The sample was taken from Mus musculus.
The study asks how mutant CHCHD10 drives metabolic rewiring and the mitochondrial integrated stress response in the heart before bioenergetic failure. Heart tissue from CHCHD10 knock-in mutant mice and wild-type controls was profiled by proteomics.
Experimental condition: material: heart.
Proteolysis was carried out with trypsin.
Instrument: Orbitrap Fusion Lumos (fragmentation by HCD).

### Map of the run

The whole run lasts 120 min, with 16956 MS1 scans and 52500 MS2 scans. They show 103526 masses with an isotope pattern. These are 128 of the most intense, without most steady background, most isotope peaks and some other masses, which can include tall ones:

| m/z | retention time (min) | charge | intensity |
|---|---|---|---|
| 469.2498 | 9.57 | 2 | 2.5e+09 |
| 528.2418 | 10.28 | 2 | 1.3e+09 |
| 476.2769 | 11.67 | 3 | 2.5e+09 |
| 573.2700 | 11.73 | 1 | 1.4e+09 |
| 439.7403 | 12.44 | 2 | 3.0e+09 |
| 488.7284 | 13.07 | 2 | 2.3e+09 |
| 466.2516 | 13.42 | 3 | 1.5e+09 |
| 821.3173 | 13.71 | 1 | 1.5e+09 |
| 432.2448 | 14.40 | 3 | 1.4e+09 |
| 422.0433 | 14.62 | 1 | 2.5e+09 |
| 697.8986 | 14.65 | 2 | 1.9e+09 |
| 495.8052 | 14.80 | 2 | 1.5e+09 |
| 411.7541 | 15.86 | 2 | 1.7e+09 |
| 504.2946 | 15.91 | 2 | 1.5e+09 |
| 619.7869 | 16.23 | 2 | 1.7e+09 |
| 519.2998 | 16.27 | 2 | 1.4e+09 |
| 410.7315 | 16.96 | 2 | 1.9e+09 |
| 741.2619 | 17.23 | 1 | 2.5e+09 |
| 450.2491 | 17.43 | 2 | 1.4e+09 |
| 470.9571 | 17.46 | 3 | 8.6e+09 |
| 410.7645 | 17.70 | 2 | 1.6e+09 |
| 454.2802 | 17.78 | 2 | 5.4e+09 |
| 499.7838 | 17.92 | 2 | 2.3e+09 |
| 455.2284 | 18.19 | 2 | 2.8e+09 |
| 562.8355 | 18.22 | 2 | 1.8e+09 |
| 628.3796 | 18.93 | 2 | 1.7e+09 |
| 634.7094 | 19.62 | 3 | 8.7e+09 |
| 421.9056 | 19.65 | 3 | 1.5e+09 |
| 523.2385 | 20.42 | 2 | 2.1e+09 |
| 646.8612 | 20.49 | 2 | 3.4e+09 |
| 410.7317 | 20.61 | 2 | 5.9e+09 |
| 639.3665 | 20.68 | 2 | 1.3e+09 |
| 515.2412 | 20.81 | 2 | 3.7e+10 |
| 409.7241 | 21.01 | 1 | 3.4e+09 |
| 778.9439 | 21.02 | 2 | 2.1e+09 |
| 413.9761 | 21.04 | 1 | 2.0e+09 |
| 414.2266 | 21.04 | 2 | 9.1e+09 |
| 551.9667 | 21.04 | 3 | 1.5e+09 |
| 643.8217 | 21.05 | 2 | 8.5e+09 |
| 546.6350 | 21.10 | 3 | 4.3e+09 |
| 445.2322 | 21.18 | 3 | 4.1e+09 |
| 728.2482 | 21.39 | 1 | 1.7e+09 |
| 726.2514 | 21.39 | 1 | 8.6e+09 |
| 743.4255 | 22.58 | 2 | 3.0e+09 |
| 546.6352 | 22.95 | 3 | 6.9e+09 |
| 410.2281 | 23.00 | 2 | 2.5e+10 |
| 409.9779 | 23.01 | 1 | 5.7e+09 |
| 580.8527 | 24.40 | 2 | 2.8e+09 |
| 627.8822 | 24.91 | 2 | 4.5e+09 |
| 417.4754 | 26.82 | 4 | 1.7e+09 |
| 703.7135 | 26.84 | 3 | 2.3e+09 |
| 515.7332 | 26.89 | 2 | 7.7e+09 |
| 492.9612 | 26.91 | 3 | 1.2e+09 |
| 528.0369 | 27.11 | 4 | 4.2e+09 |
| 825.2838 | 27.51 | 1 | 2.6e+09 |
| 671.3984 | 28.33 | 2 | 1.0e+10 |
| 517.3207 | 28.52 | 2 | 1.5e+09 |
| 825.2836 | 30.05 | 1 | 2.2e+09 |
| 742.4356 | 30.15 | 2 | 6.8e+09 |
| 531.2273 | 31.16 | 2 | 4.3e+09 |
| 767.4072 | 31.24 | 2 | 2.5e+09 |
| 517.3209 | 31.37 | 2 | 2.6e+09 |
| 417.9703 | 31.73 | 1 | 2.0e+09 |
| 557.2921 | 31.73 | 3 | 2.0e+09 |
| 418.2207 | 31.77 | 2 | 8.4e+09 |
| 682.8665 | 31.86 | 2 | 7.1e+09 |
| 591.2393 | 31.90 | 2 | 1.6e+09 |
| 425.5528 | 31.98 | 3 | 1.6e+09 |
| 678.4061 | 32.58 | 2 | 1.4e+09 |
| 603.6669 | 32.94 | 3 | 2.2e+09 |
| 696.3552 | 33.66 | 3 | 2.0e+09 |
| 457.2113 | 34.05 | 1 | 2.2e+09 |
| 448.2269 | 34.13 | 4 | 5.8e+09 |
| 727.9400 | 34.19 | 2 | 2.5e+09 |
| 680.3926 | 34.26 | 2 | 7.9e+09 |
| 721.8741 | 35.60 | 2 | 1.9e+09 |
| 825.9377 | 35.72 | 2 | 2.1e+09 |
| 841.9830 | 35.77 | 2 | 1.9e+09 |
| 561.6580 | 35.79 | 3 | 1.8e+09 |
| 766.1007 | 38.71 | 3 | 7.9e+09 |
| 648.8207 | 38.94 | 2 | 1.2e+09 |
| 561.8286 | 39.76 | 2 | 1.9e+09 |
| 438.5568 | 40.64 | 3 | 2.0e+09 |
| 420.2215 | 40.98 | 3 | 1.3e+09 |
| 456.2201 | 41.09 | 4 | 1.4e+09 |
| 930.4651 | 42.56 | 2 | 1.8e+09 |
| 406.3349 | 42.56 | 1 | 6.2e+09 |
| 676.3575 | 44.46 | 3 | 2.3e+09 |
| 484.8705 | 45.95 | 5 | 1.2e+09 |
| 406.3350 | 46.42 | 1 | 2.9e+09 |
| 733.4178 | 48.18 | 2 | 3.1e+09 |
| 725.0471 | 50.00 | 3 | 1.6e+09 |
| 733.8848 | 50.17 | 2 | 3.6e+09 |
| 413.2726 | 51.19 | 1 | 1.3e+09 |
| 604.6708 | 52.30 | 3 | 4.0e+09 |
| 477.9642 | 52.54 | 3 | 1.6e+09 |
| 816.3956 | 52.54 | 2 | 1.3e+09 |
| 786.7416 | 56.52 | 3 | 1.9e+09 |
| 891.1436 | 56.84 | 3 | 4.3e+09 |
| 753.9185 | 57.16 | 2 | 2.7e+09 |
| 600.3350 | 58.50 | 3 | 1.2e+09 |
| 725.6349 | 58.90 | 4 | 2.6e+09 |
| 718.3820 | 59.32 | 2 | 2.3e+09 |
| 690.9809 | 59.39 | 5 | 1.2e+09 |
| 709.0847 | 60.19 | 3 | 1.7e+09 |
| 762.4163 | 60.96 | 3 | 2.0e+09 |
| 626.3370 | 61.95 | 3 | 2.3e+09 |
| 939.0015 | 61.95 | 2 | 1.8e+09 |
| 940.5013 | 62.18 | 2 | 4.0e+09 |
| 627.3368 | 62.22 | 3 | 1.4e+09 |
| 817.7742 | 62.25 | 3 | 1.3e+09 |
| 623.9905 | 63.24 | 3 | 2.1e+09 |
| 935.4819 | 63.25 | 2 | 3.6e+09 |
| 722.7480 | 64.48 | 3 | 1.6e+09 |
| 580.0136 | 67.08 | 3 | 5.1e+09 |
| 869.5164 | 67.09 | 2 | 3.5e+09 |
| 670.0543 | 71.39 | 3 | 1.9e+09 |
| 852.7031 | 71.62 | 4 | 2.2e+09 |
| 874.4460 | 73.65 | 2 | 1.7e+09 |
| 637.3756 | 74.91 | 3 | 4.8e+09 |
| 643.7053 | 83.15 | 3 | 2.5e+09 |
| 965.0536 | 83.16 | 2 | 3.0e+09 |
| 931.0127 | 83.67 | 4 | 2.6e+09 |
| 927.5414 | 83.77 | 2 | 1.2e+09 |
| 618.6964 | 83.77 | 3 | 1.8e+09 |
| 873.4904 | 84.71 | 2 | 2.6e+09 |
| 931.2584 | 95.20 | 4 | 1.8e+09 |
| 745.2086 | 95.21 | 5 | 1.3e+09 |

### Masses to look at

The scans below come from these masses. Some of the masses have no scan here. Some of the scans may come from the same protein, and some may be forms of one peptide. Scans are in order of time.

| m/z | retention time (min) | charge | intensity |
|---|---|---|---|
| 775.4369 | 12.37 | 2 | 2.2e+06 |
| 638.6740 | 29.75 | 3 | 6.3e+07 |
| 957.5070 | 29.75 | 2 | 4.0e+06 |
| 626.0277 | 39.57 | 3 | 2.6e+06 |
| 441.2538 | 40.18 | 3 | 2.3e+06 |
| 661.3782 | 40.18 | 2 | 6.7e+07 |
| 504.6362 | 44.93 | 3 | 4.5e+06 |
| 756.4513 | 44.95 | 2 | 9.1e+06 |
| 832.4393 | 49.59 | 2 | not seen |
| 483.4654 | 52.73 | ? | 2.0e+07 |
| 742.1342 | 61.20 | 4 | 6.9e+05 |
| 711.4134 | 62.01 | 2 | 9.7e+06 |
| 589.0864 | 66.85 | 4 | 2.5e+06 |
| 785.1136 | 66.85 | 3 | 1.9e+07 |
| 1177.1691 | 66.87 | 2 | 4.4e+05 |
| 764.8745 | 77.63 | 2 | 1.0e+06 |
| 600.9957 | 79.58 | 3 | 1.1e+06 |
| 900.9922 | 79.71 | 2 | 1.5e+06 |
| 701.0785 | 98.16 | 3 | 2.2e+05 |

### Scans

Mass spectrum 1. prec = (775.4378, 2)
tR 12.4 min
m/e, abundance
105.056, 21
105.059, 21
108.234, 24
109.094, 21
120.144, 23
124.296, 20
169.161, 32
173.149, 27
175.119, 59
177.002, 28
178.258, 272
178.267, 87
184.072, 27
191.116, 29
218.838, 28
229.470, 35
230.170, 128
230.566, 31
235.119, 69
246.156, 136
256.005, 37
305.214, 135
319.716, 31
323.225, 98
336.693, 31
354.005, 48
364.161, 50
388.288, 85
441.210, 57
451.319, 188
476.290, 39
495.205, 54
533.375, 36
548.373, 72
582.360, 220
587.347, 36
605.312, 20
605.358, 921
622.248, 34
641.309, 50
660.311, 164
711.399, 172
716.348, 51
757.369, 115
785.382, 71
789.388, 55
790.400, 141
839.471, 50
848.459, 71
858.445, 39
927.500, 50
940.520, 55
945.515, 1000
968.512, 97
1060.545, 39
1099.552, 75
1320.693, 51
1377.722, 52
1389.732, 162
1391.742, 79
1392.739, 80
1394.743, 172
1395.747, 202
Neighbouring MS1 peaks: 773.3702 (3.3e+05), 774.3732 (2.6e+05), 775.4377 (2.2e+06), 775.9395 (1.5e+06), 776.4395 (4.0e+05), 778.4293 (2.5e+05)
What each peak is:
int(PH)	235.119
tag ion	305.214
int(PHE)	364.161
y1	451.319
int(PHEM)	495.205
y2	582.360
b3-H2O	587.347
b3	605.358
y3	711.399
b5	839.471
y4	848.459
y5-H2O	927.500
a6	940.520
y5	945.515
b6	968.512
y6	1060.545
b7	1099.552
First choice: (+304.21)-KGDPHEMK(+304.21)
Confidence: moderate, 80%
Runners-up: K(+304.21)GDPHEMK(+304.21) - very weak, 15%
Localization is not certain.
From: NADH dehydrogenase [ubiquinone] 1 alpha subcomplex subunit 10, mitochondrial (Ndufa10, Q99LC3)

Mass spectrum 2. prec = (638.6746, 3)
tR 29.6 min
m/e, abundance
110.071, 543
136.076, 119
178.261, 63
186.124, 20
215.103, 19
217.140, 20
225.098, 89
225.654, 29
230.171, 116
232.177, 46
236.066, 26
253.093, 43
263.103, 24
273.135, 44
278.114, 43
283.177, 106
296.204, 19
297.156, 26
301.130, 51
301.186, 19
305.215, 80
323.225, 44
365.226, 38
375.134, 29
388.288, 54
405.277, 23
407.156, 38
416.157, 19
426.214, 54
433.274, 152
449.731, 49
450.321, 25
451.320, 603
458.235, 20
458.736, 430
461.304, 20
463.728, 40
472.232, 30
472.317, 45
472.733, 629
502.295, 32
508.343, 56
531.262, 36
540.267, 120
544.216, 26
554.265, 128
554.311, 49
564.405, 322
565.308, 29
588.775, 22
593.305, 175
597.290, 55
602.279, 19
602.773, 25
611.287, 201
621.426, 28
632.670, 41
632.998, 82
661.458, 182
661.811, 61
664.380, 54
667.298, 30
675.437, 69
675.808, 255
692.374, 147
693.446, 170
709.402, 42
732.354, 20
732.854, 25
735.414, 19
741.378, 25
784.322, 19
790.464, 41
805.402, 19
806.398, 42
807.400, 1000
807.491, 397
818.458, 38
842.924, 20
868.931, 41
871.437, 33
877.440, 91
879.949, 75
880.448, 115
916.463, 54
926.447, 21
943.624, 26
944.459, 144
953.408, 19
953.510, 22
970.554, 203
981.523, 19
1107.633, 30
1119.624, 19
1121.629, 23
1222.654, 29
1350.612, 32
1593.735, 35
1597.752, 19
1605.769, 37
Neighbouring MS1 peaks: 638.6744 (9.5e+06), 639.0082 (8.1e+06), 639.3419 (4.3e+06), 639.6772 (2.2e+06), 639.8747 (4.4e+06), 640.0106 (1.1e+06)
What each peak is:
H immonium	110.071
Y immonium	136.076
int(VD)	215.103
int(DH-CO)	225.098
int(DH)	253.093
int(HY-CO)	273.135
int(YN)	278.114
int(HY)	301.130
tag ion	305.215
int(C(+57.02)VD)	375.134
a1	405.277
int(YNE)	407.156
int(DHY)	416.157
b1	433.274
y1	451.320
b5-H2O++	463.728
b5++	472.733
int(HYNE)	544.216
b6++	554.265
y6++	554.311
y2	564.405
a2	565.308
b2	593.305
b7-H2O++	602.279
b7-NH3++	602.773
b7++	611.287
p-H2O+++	632.670
p-NH3+++	632.998
a3	664.380
b8-NH3++	667.298
y3-H2O	675.437
b8++	675.808
b3	692.374
y3	693.446
b9++	732.354
y9-NH3++	732.854
y9++	741.378
y4-NH3	790.464
b4	807.400
y4	807.491
a5	916.463
b5-H2O	926.447
b5	944.459
y5	970.554
b8	1350.612
First choice: (+304.21)-QC(+57.02)VDHYNEIK(+304.21)
Confidence: very strong, 99%
From: NADH dehydrogenase [ubiquinone] 1 alpha subcomplex subunit 10, mitochondrial (Ndufa10, Q99LC3)

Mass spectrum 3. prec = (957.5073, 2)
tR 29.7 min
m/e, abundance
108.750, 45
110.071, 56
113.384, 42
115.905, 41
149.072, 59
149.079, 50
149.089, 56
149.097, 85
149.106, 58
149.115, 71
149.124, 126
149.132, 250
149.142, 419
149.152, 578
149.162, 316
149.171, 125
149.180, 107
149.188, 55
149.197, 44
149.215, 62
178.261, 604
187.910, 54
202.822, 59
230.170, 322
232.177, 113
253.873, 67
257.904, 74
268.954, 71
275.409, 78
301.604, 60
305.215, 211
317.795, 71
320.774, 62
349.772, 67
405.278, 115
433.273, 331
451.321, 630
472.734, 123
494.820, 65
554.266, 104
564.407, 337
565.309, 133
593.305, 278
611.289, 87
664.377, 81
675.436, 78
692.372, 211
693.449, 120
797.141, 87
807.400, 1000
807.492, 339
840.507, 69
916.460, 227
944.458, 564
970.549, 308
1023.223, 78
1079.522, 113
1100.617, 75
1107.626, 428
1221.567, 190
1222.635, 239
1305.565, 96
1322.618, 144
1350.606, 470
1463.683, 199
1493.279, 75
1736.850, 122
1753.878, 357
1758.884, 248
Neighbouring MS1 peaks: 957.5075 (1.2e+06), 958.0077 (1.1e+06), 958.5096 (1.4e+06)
Same neutral mass as scan 2, in a different charge state and at about the same time. The peaks in common include that scan's b6++, b7++, b8, y1, y2, y3, y4 and y5.
What each peak is:
H immonium	110.071
tag ion	305.215
a1	405.278
b1	433.273
y1	451.321
b5++	472.734
b6++	554.266
y2	564.407
a2	565.309
b2	593.305
b7++	611.289
a3	664.377
y3-H2O	675.436
b3	692.372
y3	693.449
b4	807.400
y4	807.492
a5	916.460
b5	944.458
y5	970.549
y6	1107.626
b7	1221.567
y7	1222.635
a8	1322.618
b8	1350.606
b9	1463.683
First choice: (+304.21)-QC(+57.02)VDHYNEIK(+304.21)
Confidence: very strong, 99%
From: NADH dehydrogenase [ubiquinone] 1 alpha subcomplex subunit 10, mitochondrial (Ndufa10, Q99LC3)

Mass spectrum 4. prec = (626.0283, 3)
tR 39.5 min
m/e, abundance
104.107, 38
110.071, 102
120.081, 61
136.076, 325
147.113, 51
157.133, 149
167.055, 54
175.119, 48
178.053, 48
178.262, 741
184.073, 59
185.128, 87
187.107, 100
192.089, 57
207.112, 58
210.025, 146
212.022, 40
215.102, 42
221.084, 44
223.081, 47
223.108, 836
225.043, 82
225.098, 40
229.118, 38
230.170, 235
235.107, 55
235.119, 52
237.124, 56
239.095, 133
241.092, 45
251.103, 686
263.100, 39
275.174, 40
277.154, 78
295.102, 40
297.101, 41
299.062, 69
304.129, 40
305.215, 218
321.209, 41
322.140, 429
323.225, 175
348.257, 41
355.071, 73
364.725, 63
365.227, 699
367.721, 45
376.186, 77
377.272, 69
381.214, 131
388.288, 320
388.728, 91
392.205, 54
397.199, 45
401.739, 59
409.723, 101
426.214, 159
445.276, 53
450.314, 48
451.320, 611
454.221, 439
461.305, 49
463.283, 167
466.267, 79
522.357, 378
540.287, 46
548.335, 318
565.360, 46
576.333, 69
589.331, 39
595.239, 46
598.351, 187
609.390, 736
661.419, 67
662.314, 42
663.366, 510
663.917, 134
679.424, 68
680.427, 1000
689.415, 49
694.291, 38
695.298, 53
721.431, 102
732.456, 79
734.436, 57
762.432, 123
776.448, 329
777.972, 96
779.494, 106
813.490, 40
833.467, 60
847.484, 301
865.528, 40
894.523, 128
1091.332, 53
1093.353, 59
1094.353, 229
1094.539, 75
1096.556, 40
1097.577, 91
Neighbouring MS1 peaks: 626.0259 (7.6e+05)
What each peak is:
Y immonium	136.076
a2	223.108
b2	251.103
b3-H2O	304.129
tag ion	305.215
b3	322.140
y1	451.320
y2	522.357
b7-H2O++	540.287
y3	609.390
int(LDK(+304.21))	661.419
int(DK(+304.21)D)	663.366
y7++	663.917
y4	680.427
y8++	721.431
int(ALDK(+304.21))	732.456
int(DK(+304.21)DV)	762.432
int(LDK(+304.21)D)	776.448
y9++	777.972
y5	779.494
y10++	813.490
y6	894.523
b7	1097.577
First choice: SYALDK(+304.21)DVASAK(+304.21)
Confidence: very strong, 99%
From: Leucine-rich PPR motif-containing protein, mitochondrial (Lrpprc, Q6PB66)

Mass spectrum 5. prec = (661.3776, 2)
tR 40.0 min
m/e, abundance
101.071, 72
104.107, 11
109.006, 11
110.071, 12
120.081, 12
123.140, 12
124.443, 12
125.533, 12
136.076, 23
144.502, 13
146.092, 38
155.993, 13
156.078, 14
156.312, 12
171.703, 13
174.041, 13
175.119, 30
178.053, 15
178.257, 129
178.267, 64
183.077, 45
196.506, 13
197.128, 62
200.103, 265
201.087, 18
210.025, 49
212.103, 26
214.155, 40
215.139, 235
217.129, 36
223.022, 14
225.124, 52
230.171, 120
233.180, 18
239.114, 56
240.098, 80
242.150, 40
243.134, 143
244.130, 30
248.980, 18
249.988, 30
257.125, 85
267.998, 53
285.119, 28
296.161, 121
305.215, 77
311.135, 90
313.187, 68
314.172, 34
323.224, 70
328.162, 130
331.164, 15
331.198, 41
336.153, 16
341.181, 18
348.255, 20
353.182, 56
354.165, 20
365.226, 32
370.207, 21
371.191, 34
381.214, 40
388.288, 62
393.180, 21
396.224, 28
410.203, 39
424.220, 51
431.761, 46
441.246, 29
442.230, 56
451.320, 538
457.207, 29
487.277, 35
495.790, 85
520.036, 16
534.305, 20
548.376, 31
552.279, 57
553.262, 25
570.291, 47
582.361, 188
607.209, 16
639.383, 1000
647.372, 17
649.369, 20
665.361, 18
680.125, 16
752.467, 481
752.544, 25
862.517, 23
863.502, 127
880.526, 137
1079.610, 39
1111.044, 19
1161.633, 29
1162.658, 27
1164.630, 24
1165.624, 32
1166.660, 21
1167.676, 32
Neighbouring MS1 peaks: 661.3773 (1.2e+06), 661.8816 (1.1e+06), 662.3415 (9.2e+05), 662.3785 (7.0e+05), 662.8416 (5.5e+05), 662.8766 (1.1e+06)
What each peak is:
Q immonium	101.071
int(AQ)	200.103
int(QL-CO)	214.155
a2	215.139
b2-H2O	225.124
int(QL)	242.150
b2	243.134
int(QQ)	257.125
b3-H2O	296.161
tag ion	305.215
int(IAQ)	313.187
b3	314.172
int(AQQ)	328.162
int(QQL)	370.207
b4-H2O	424.220
int(IAQQ)	441.246
b4	442.230
y1	451.320
b5-H2O	552.279
b5-NH3	553.262
b5	570.291
y2	582.361
y3	639.383
b6-H2O	665.361
y4	752.467
y5-NH3	863.502
y5	880.526
First choice: EIAQQLGMK(+304.21)
Confidence: very strong, 99%
From: NADH dehydrogenase [ubiquinone] 1 alpha subcomplex subunit 10, mitochondrial (Ndufa10, Q99LC3)

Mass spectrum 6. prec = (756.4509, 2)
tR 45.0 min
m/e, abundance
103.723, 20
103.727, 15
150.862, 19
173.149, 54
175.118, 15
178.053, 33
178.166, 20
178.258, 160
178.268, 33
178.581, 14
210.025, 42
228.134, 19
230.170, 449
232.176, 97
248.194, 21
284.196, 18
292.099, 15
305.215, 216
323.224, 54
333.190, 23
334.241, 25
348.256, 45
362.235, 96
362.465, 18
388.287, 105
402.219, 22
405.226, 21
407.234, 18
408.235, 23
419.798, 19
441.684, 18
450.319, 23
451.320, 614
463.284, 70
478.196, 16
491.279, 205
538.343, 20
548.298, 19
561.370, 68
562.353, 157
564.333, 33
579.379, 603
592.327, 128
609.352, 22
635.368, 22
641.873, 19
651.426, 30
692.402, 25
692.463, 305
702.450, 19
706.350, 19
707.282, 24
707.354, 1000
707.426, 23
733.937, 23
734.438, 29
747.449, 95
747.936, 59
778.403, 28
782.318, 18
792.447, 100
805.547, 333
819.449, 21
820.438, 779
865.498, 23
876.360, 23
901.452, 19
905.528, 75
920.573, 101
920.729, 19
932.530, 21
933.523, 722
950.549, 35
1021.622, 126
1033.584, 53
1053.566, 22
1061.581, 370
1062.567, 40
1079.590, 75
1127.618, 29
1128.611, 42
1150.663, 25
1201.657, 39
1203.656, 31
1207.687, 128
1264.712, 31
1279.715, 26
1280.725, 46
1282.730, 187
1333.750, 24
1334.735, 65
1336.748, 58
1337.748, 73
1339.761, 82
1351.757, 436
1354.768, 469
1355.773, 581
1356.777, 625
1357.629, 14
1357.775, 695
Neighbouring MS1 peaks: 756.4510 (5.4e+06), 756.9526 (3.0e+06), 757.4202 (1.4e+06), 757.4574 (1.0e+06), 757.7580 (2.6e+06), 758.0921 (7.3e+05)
What each peak is:
tag ion	305.215
a1	334.241
b1	362.235
y1	451.320
a2	463.284
b2	491.279
y2-H2O	561.370
y2-NH3	562.353
a3	564.333
y2	579.379
b3	592.327
y3	692.463
b4	707.354
p-H2O++	747.449
p-NH3++	747.936
a5	792.447
y4	805.547
b5	820.438
a6	905.528
y5	920.573
b6	933.523
y6	1021.622
a7	1033.584
b7	1061.581
y7	1150.663
First choice: (+304.21)-GETDLIQK(+304.21)
Confidence: very strong, 99%
From: Leucine-rich PPR motif-containing protein, mitochondrial (Lrpprc, Q6PB66)

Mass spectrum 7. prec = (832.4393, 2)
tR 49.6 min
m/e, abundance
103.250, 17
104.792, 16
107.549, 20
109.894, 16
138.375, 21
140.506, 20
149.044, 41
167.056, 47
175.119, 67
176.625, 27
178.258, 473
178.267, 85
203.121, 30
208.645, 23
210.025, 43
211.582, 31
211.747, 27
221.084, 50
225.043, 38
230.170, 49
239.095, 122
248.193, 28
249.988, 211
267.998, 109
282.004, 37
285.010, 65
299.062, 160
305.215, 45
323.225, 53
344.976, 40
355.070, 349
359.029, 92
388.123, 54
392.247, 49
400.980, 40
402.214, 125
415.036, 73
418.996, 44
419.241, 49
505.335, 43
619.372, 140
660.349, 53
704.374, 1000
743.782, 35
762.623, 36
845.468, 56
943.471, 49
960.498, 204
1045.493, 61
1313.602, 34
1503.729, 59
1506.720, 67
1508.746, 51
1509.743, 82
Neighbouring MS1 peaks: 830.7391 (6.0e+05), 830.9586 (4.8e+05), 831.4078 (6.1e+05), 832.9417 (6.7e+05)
What each peak is:
y1	175.119
tag ion	305.215
b1	392.247
y3-NH3	402.214
y3	419.241
b2	505.335
b3	619.372
y6	704.374
b5	845.468
b6-NH3	943.471
b6	960.498
y9	1045.493
First choice: (+304.21)-SLNPEDPSTPFR
Confidence: very strong, 99%
From: Plexin-B1 (Plxnb1, Q8CJH3)

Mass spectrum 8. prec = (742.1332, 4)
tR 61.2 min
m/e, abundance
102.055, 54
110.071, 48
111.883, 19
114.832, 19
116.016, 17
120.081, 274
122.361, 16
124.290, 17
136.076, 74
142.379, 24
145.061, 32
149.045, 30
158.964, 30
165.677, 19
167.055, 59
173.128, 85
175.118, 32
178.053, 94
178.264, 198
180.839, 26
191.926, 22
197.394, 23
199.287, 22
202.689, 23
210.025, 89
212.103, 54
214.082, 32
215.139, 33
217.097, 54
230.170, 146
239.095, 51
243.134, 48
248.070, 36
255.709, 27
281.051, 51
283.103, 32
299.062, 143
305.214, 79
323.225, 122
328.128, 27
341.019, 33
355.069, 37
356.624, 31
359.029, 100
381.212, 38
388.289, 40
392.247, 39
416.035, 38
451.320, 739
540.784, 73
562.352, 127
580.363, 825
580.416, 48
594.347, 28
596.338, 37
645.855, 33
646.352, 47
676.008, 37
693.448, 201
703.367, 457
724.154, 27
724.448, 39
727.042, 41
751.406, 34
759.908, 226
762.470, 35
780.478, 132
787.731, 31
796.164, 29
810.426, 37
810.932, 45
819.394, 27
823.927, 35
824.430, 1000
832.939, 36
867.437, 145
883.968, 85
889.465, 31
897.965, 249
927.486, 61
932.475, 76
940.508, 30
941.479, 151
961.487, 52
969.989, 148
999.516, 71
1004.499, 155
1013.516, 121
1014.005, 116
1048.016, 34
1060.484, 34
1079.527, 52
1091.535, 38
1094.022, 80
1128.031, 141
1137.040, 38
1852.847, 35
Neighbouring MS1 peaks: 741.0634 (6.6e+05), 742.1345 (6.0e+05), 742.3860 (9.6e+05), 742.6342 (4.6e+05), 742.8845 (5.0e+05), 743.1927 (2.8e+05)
What each peak is:
E immonium	102.055
F immonium	120.081
int(SG)	145.061
int(IE-CO)	215.139
int(IE)	243.134
int(SC(+57.02))	248.070
tag ion	305.214
b1	392.247
y1	451.320
b8++	540.784
y2-H2O	562.352
y2	580.363
b3	594.347
b10++	645.855
b10++ isotope	646.352
y3	693.448
b11++	703.367
b12++	759.908
y4-H2O	762.470
y4	780.478
b13++	824.430
b6	867.437
b14++	897.965
b15-H2O++	932.475
y5	940.508
b15++	941.479
b16++	969.989
b17-H2O++	1004.499
b17++	1013.516
b19-H2O++	1128.031
b19++	1137.040
First choice: (+304.21)-STTTGDGRPLDIEFSGSC(+57.02)SLEK(+304.21)
Confidence: very strong, 99%
From: NADH dehydrogenase [ubiquinone] 1 alpha subcomplex subunit 10, mitochondrial (Ndufa10, Q99LC3)

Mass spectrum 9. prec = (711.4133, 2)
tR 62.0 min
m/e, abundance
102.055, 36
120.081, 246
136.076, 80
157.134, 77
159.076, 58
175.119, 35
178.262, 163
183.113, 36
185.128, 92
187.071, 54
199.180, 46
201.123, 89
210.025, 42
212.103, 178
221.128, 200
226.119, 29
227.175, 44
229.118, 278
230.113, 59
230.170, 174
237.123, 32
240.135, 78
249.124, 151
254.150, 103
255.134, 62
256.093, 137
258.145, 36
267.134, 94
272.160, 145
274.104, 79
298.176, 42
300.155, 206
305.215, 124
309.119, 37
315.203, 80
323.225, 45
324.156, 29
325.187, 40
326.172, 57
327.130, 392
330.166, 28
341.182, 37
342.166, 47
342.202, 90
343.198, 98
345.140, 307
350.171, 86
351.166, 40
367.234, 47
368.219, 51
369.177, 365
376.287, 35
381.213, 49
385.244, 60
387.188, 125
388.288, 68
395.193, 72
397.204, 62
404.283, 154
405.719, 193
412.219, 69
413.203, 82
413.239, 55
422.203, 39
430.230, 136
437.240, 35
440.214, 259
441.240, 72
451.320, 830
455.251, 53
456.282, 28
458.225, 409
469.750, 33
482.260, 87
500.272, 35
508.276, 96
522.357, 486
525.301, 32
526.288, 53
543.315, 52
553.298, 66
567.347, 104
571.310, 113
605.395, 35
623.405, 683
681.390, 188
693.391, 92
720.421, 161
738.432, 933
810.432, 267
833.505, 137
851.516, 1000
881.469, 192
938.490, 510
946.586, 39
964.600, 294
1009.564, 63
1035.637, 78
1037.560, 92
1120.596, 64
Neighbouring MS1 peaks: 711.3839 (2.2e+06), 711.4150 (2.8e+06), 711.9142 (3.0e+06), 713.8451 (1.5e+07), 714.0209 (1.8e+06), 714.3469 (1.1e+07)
What each peak is:
int(AI-CO)	157.134
int(AS)	159.076
int(AI)	185.128
int(DA)	187.071
int(IL-CO)	199.180
a2	201.123
int(ASA-H2O)	212.103
int(IL)	227.175
b2	229.118
int(ASA)	230.113
int(DAS-H2O)	256.093
a3	272.160
int(DAS)	274.104
b3	300.155
tag ion	305.215
int(LDT)	330.166
int(ILD)	342.202
int(ASAI)	343.198
int(DASA)	345.140
b4-H2O	369.177
int(SAIL)	385.244
b4	387.188
int(AILD)	413.239
a5	430.230
b5-H2O	440.214
y1	451.320
b5	458.225
y2	522.357
a6	543.315
b6-H2O	553.298
b6	571.310
y3-H2O	605.395
y3	623.405
y4-H2O	720.421
y4	738.432
y5-H2O	833.505
y5	851.516
y6-H2O	946.586
y6	964.600
y7	1035.637
First choice: LDASAILDTAK(+304.21)
Confidence: very strong, 99%
From: Leucine-rich PPR motif-containing protein, mitochondrial (Lrpprc, Q6PB66)

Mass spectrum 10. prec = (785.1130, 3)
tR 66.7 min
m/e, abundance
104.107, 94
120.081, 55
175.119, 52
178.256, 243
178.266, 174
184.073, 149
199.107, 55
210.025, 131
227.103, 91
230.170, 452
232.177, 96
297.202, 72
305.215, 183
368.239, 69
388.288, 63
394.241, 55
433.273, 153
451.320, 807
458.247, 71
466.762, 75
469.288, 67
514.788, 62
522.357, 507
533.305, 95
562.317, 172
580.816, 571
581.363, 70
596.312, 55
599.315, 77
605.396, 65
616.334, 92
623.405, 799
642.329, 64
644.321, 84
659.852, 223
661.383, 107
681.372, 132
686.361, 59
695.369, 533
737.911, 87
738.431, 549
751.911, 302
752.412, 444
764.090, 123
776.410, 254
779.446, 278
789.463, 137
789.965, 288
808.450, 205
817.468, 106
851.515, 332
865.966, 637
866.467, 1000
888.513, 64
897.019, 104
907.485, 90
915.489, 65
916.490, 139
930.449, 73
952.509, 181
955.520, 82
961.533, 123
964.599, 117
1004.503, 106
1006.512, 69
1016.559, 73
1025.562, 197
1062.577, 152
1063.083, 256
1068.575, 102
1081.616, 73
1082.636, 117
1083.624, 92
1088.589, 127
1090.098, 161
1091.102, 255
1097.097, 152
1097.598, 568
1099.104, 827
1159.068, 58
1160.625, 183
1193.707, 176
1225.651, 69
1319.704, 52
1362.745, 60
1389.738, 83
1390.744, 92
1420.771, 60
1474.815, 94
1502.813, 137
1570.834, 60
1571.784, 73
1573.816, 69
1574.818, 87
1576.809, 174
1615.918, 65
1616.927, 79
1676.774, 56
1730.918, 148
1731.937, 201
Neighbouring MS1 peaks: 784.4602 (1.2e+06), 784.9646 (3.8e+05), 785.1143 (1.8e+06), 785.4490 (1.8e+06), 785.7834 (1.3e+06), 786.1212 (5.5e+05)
Against scan 9, the neutral mass is about 931.51 Da heavier. Recurring here: scan 9's y1, y2, y3, y4, y5 and y6. Shifted by that mass: scan 9's b2 to 1160.625 (b7 here), b5 to 1389.738 (b10 here), b6 to 1502.813 (b11 here).
What each peak is:
tag ion	305.215
b1	433.273
y1	451.320
b5-NH3++	458.247
b5++	466.762
b6-NH3++	514.788
y2	522.357
b2	562.317
b7++	580.816
y3-H2O	605.396
b8++	616.334
y3	623.405
b9++	659.852
b3	661.383
b10-H2O++	686.361
b10++	695.369
y4	738.431
b11++	751.911
b11++ isotope	752.412
b4	776.410
y12++	789.463
b12++	808.450
y5	851.515
b13++	865.966
b13++ isotope	866.467
b14-H2O++	907.485
b5-NH3	915.489
b14++	916.490
y6	964.599
b7	1160.625
y9	1193.707
b10	1389.738
b10 isotope	1390.744
a11	1474.815
b11	1502.813
b13	1730.918
First choice: (+304.21)-QEVDRLDASAILDTAK(+304.21)
Confidence: very strong, 99%
From: Leucine-rich PPR motif-containing protein, mitochondrial (Lrpprc, Q6PB66)

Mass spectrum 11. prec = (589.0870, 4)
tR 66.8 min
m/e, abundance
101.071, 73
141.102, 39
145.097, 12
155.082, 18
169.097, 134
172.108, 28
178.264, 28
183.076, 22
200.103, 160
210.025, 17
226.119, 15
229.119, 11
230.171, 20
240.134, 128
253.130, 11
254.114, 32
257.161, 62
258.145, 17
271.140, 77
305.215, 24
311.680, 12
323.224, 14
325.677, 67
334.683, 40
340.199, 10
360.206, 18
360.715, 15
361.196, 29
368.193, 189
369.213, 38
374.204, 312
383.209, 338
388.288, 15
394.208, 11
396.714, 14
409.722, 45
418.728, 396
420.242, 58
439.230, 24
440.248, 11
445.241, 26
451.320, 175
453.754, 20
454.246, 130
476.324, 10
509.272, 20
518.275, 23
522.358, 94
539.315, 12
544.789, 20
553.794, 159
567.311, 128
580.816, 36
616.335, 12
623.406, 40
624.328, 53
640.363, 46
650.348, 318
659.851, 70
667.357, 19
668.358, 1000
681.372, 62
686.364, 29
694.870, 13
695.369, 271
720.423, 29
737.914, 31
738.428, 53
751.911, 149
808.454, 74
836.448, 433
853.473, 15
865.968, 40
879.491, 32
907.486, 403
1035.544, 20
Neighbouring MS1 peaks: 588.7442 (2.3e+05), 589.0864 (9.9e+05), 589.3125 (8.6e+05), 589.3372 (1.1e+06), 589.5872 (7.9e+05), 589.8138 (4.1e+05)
The same neutral mass as scan 10, in a different charge state and at about the same time. The peaks in common include that scan's b10++, b11++, b12++, b13++, y1, y2, y3 and y4.
What each peak is:
Q immonium	101.071
tag ion	305.215
y4-H2O++	360.715
y1	451.320
y2	522.358
b7++	580.816
b8++	616.335
y3	623.406
b9++	659.851
b10-H2O++	686.364
b10++	695.369
y4-H2O	720.423
y4	738.428
b11++	751.911
b12++	808.454
b13++	865.968
b14-H2O++	907.486
First choice: (+304.21)-QEVDRLDASAILDTAK(+304.21)
Confidence: very strong, 99%
From: Leucine-rich PPR motif-containing protein, mitochondrial (Lrpprc, Q6PB66)

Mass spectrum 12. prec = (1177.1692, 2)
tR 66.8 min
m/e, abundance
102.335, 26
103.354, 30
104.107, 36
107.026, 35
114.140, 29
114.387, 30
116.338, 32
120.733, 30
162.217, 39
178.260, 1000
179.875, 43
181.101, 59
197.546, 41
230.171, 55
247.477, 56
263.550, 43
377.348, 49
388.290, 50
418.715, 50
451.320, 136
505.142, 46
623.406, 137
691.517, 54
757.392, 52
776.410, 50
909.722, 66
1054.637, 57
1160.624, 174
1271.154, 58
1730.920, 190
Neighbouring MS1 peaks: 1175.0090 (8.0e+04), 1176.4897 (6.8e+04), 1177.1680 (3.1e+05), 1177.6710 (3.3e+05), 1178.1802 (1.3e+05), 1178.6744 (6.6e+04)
Same neutral mass as scan 10, at another charge and at about the same time. Recurring here: scan 10's b4, b7, b13, y1 and y3.
What each peak is:
y1	451.320
y3	623.406
b4	776.410
b7	1160.624
b13	1730.920
First choice: (+304.21)-QEVDRLDASAILDTAK(+304.21)
Confidence: strong, 90%
From: Leucine-rich PPR motif-containing protein, mitochondrial (Lrpprc, Q6PB66)

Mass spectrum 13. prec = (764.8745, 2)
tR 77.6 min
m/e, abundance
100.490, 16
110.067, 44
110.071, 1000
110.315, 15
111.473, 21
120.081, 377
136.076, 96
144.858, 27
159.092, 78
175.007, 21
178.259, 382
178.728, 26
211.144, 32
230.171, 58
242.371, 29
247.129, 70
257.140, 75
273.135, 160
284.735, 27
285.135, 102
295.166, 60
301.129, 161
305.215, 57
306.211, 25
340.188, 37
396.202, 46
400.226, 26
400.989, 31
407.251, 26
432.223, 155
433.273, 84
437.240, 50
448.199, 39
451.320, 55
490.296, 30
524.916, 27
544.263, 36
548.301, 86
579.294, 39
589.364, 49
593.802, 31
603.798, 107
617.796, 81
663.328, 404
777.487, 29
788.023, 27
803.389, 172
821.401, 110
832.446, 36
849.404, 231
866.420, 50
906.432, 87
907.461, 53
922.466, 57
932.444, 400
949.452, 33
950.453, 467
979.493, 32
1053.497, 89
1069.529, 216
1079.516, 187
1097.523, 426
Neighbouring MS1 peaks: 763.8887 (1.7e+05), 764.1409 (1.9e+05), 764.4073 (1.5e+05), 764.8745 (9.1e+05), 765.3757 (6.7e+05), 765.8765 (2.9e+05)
What each peak is:
H immonium	110.071
F immonium	120.081
Y immonium	136.076
W immonium	159.092
int(FH-CO)	257.140
int(HY-CO)	273.135
int(FH)	285.135
y2	295.166
int(HY)	301.129
tag ion	305.215
y3	432.223
b1	433.273
int(FHY)	448.199
b2	548.301
y4	579.294
b7++	617.796
b3	663.328
b4	849.404
y6	866.420
a5	922.466
b5-H2O	932.444
b5	950.453
a6	1069.529
b6-H2O	1079.516
b6	1097.523
First choice: (+304.21)-QDDWTFHYL
Confidence: very strong, 99%
From: NADH dehydrogenase [ubiquinone] 1 alpha subcomplex subunit 10, mitochondrial (Ndufa10, Q99LC3)

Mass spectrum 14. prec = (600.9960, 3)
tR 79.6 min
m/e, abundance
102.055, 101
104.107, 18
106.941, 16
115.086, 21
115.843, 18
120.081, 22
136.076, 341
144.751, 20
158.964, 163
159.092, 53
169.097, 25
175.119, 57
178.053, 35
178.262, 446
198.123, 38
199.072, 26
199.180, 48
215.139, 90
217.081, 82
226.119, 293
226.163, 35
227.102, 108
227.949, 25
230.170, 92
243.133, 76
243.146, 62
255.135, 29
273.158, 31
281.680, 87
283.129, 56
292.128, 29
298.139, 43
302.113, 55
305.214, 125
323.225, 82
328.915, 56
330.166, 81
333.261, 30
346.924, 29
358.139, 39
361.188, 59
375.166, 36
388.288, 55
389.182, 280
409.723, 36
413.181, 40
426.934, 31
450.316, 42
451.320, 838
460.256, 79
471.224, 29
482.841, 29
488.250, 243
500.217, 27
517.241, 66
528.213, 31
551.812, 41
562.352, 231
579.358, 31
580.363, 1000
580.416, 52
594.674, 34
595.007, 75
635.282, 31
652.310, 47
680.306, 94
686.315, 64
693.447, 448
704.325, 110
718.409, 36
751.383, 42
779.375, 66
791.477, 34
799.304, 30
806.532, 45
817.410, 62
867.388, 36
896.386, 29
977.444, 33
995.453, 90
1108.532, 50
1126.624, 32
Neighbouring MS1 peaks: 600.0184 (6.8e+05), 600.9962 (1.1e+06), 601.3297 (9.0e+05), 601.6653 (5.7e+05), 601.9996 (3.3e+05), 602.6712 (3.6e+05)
What each peak is:
E immonium	102.055
Y immonium	136.076
int(PQ-CO)	198.123
int(SE-H2O)	199.072
int(EI-CO)	215.139
int(SE)	217.081
int(PQ)	226.119
y1++	226.163
int(EI)	243.133
y2-H2O++	281.680
b3	292.128
tag ion	305.214
int(SEI)	330.166
a4	361.188
b4	389.182
y1	451.320
int(PQYV)	488.250
b5-NH3	500.217
b5	517.241
y2-H2O	562.352
y2	580.363
a6	652.310
b6	680.306
y3	693.447
int(PQYVSE)	704.325
a7	751.383
b7	779.375
y4	806.532
b9-H2O	977.444
b9	995.453
b10	1108.532
First choice: AGYPQYVSEILEK(+304.21)
Confidence: very strong, 99%
From: Leucine-rich PPR motif-containing protein, mitochondrial (Lrpprc, Q6PB66)

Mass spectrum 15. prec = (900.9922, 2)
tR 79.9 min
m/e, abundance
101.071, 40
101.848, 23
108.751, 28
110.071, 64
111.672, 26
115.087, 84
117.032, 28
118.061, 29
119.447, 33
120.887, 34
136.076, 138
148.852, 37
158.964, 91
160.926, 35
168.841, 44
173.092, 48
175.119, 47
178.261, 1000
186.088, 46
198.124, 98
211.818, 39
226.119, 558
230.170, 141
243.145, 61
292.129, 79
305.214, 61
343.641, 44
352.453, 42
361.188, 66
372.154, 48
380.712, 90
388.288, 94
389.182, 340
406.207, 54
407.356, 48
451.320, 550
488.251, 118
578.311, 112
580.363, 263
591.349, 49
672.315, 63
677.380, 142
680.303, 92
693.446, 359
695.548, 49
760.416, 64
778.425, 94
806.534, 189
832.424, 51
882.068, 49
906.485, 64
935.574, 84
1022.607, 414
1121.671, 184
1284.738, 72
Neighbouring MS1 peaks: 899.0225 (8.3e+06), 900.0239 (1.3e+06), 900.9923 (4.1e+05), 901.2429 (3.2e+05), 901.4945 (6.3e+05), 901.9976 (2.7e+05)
Same neutral mass as scan 14, in a different charge state and at about the same time. Recurring here: that scan's b3, b4, b6, y1, y2, y3 and y4.
What each peak is:
a2	101.071
Y immonium	136.076
int(PQ-CO)	198.124
int(PQ)	226.119
b3	292.129
tag ion	305.214
a4	361.188
b4	389.182
y1	451.320
int(PQYV)	488.251
y2	580.363
b6	680.303
y3	693.446
y4	806.534
y5	935.574
y6	1022.607
y7	1121.671
y8	1284.738
First choice: AGYPQYVSEILEK(+304.21)
Confidence: very strong, 99%
From: Leucine-rich PPR motif-containing protein, mitochondrial (Lrpprc, Q6PB66)

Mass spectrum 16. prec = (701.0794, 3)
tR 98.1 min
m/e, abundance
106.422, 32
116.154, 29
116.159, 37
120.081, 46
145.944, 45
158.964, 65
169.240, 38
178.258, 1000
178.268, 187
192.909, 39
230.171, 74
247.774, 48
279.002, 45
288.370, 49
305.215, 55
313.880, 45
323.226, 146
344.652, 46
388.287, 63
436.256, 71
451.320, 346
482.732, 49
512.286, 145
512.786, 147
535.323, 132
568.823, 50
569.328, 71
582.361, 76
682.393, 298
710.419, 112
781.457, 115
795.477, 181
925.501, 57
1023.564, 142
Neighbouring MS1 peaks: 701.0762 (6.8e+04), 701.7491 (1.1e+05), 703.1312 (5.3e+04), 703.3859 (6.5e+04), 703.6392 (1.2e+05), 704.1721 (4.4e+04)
What each peak is:
F immonium	120.081
tag ion	305.215
b1	436.256
y1	451.320
b2	535.323
y2	582.361
b3	682.393
y3	710.419
y4	781.457
b4	795.477
b6	1023.564
First choice: (+304.21)-MVFINNIALAQMK(+304.21)
Confidence: very strong, 99%
From: Leucine-rich PPR motif-containing protein, mitochondrial (Lrpprc, Q6PB66)

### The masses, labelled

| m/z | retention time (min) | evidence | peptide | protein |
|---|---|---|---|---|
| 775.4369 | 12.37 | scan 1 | (+304.21)-KGDPHEMK(+304.21) (site uncertain) | Ndufa10 |
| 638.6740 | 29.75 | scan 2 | (+304.21)-QC(+57.02)VDHYNEIK(+304.21) | Ndufa10 |
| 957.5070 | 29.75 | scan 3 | (+304.21)-QC(+57.02)VDHYNEIK(+304.21) | Ndufa10 |
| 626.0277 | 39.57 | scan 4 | SYALDK(+304.21)DVASAK(+304.21) | Lrpprc |
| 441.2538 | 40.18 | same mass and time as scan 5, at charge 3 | EIAQQLGMK(+304.21) | Ndufa10 |
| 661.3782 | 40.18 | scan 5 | EIAQQLGMK(+304.21) | Ndufa10 |
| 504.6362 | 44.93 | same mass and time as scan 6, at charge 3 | (+304.21)-GETDLIQK(+304.21) | Lrpprc |
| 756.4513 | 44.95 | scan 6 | (+304.21)-GETDLIQK(+304.21) | Lrpprc |
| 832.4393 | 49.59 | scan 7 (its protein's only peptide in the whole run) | (+304.21)-SLNPEDPSTPFR | Plxnb1 (rests on one peptide) |
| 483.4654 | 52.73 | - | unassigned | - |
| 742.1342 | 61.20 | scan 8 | (+304.21)-STTTGDGRPLDIEFSGSC(+57.02)SLEK(+304.21) | Ndufa10 |
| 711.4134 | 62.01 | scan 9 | LDASAILDTAK(+304.21) | Lrpprc |
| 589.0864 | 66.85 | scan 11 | (+304.21)-QEVDRLDASAILDTAK(+304.21) | Lrpprc |
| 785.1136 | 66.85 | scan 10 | (+304.21)-QEVDRLDASAILDTAK(+304.21) | Lrpprc |
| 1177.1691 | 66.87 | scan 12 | (+304.21)-QEVDRLDASAILDTAK(+304.21) | Lrpprc |
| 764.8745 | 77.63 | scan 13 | (+304.21)-QDDWTFHYL | Ndufa10 |
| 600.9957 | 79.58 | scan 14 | AGYPQYVSEILEK(+304.21) | Lrpprc |
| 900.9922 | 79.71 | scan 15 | AGYPQYVSEILEK(+304.21) | Lrpprc |
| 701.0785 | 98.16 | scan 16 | (+304.21)-MVFINNIALAQMK(+304.21) | Lrpprc |

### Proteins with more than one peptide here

- Scans 1, 2, 3, 5, 8 and 13: 5 peptides of NADH dehydrogenase [ubiquinone] 1 alpha subcomplex subunit 10, mitochondrial (Ndufa10, Q99LC3). These scans cover residues 76-84, 95-116, 182-191, 221-228 and 286-294 of its 355 residues.
- Scans 4, 6, 9, 10, 11, 12, 14, 15 and 16: 6 peptides of Leucine-rich PPR motif-containing protein, mitochondrial (Lrpprc, Q6PB66). These scans cover residues 314-326, 734-749, 868-875, 1175-1187 and 1325-1336 of its 1392 residues.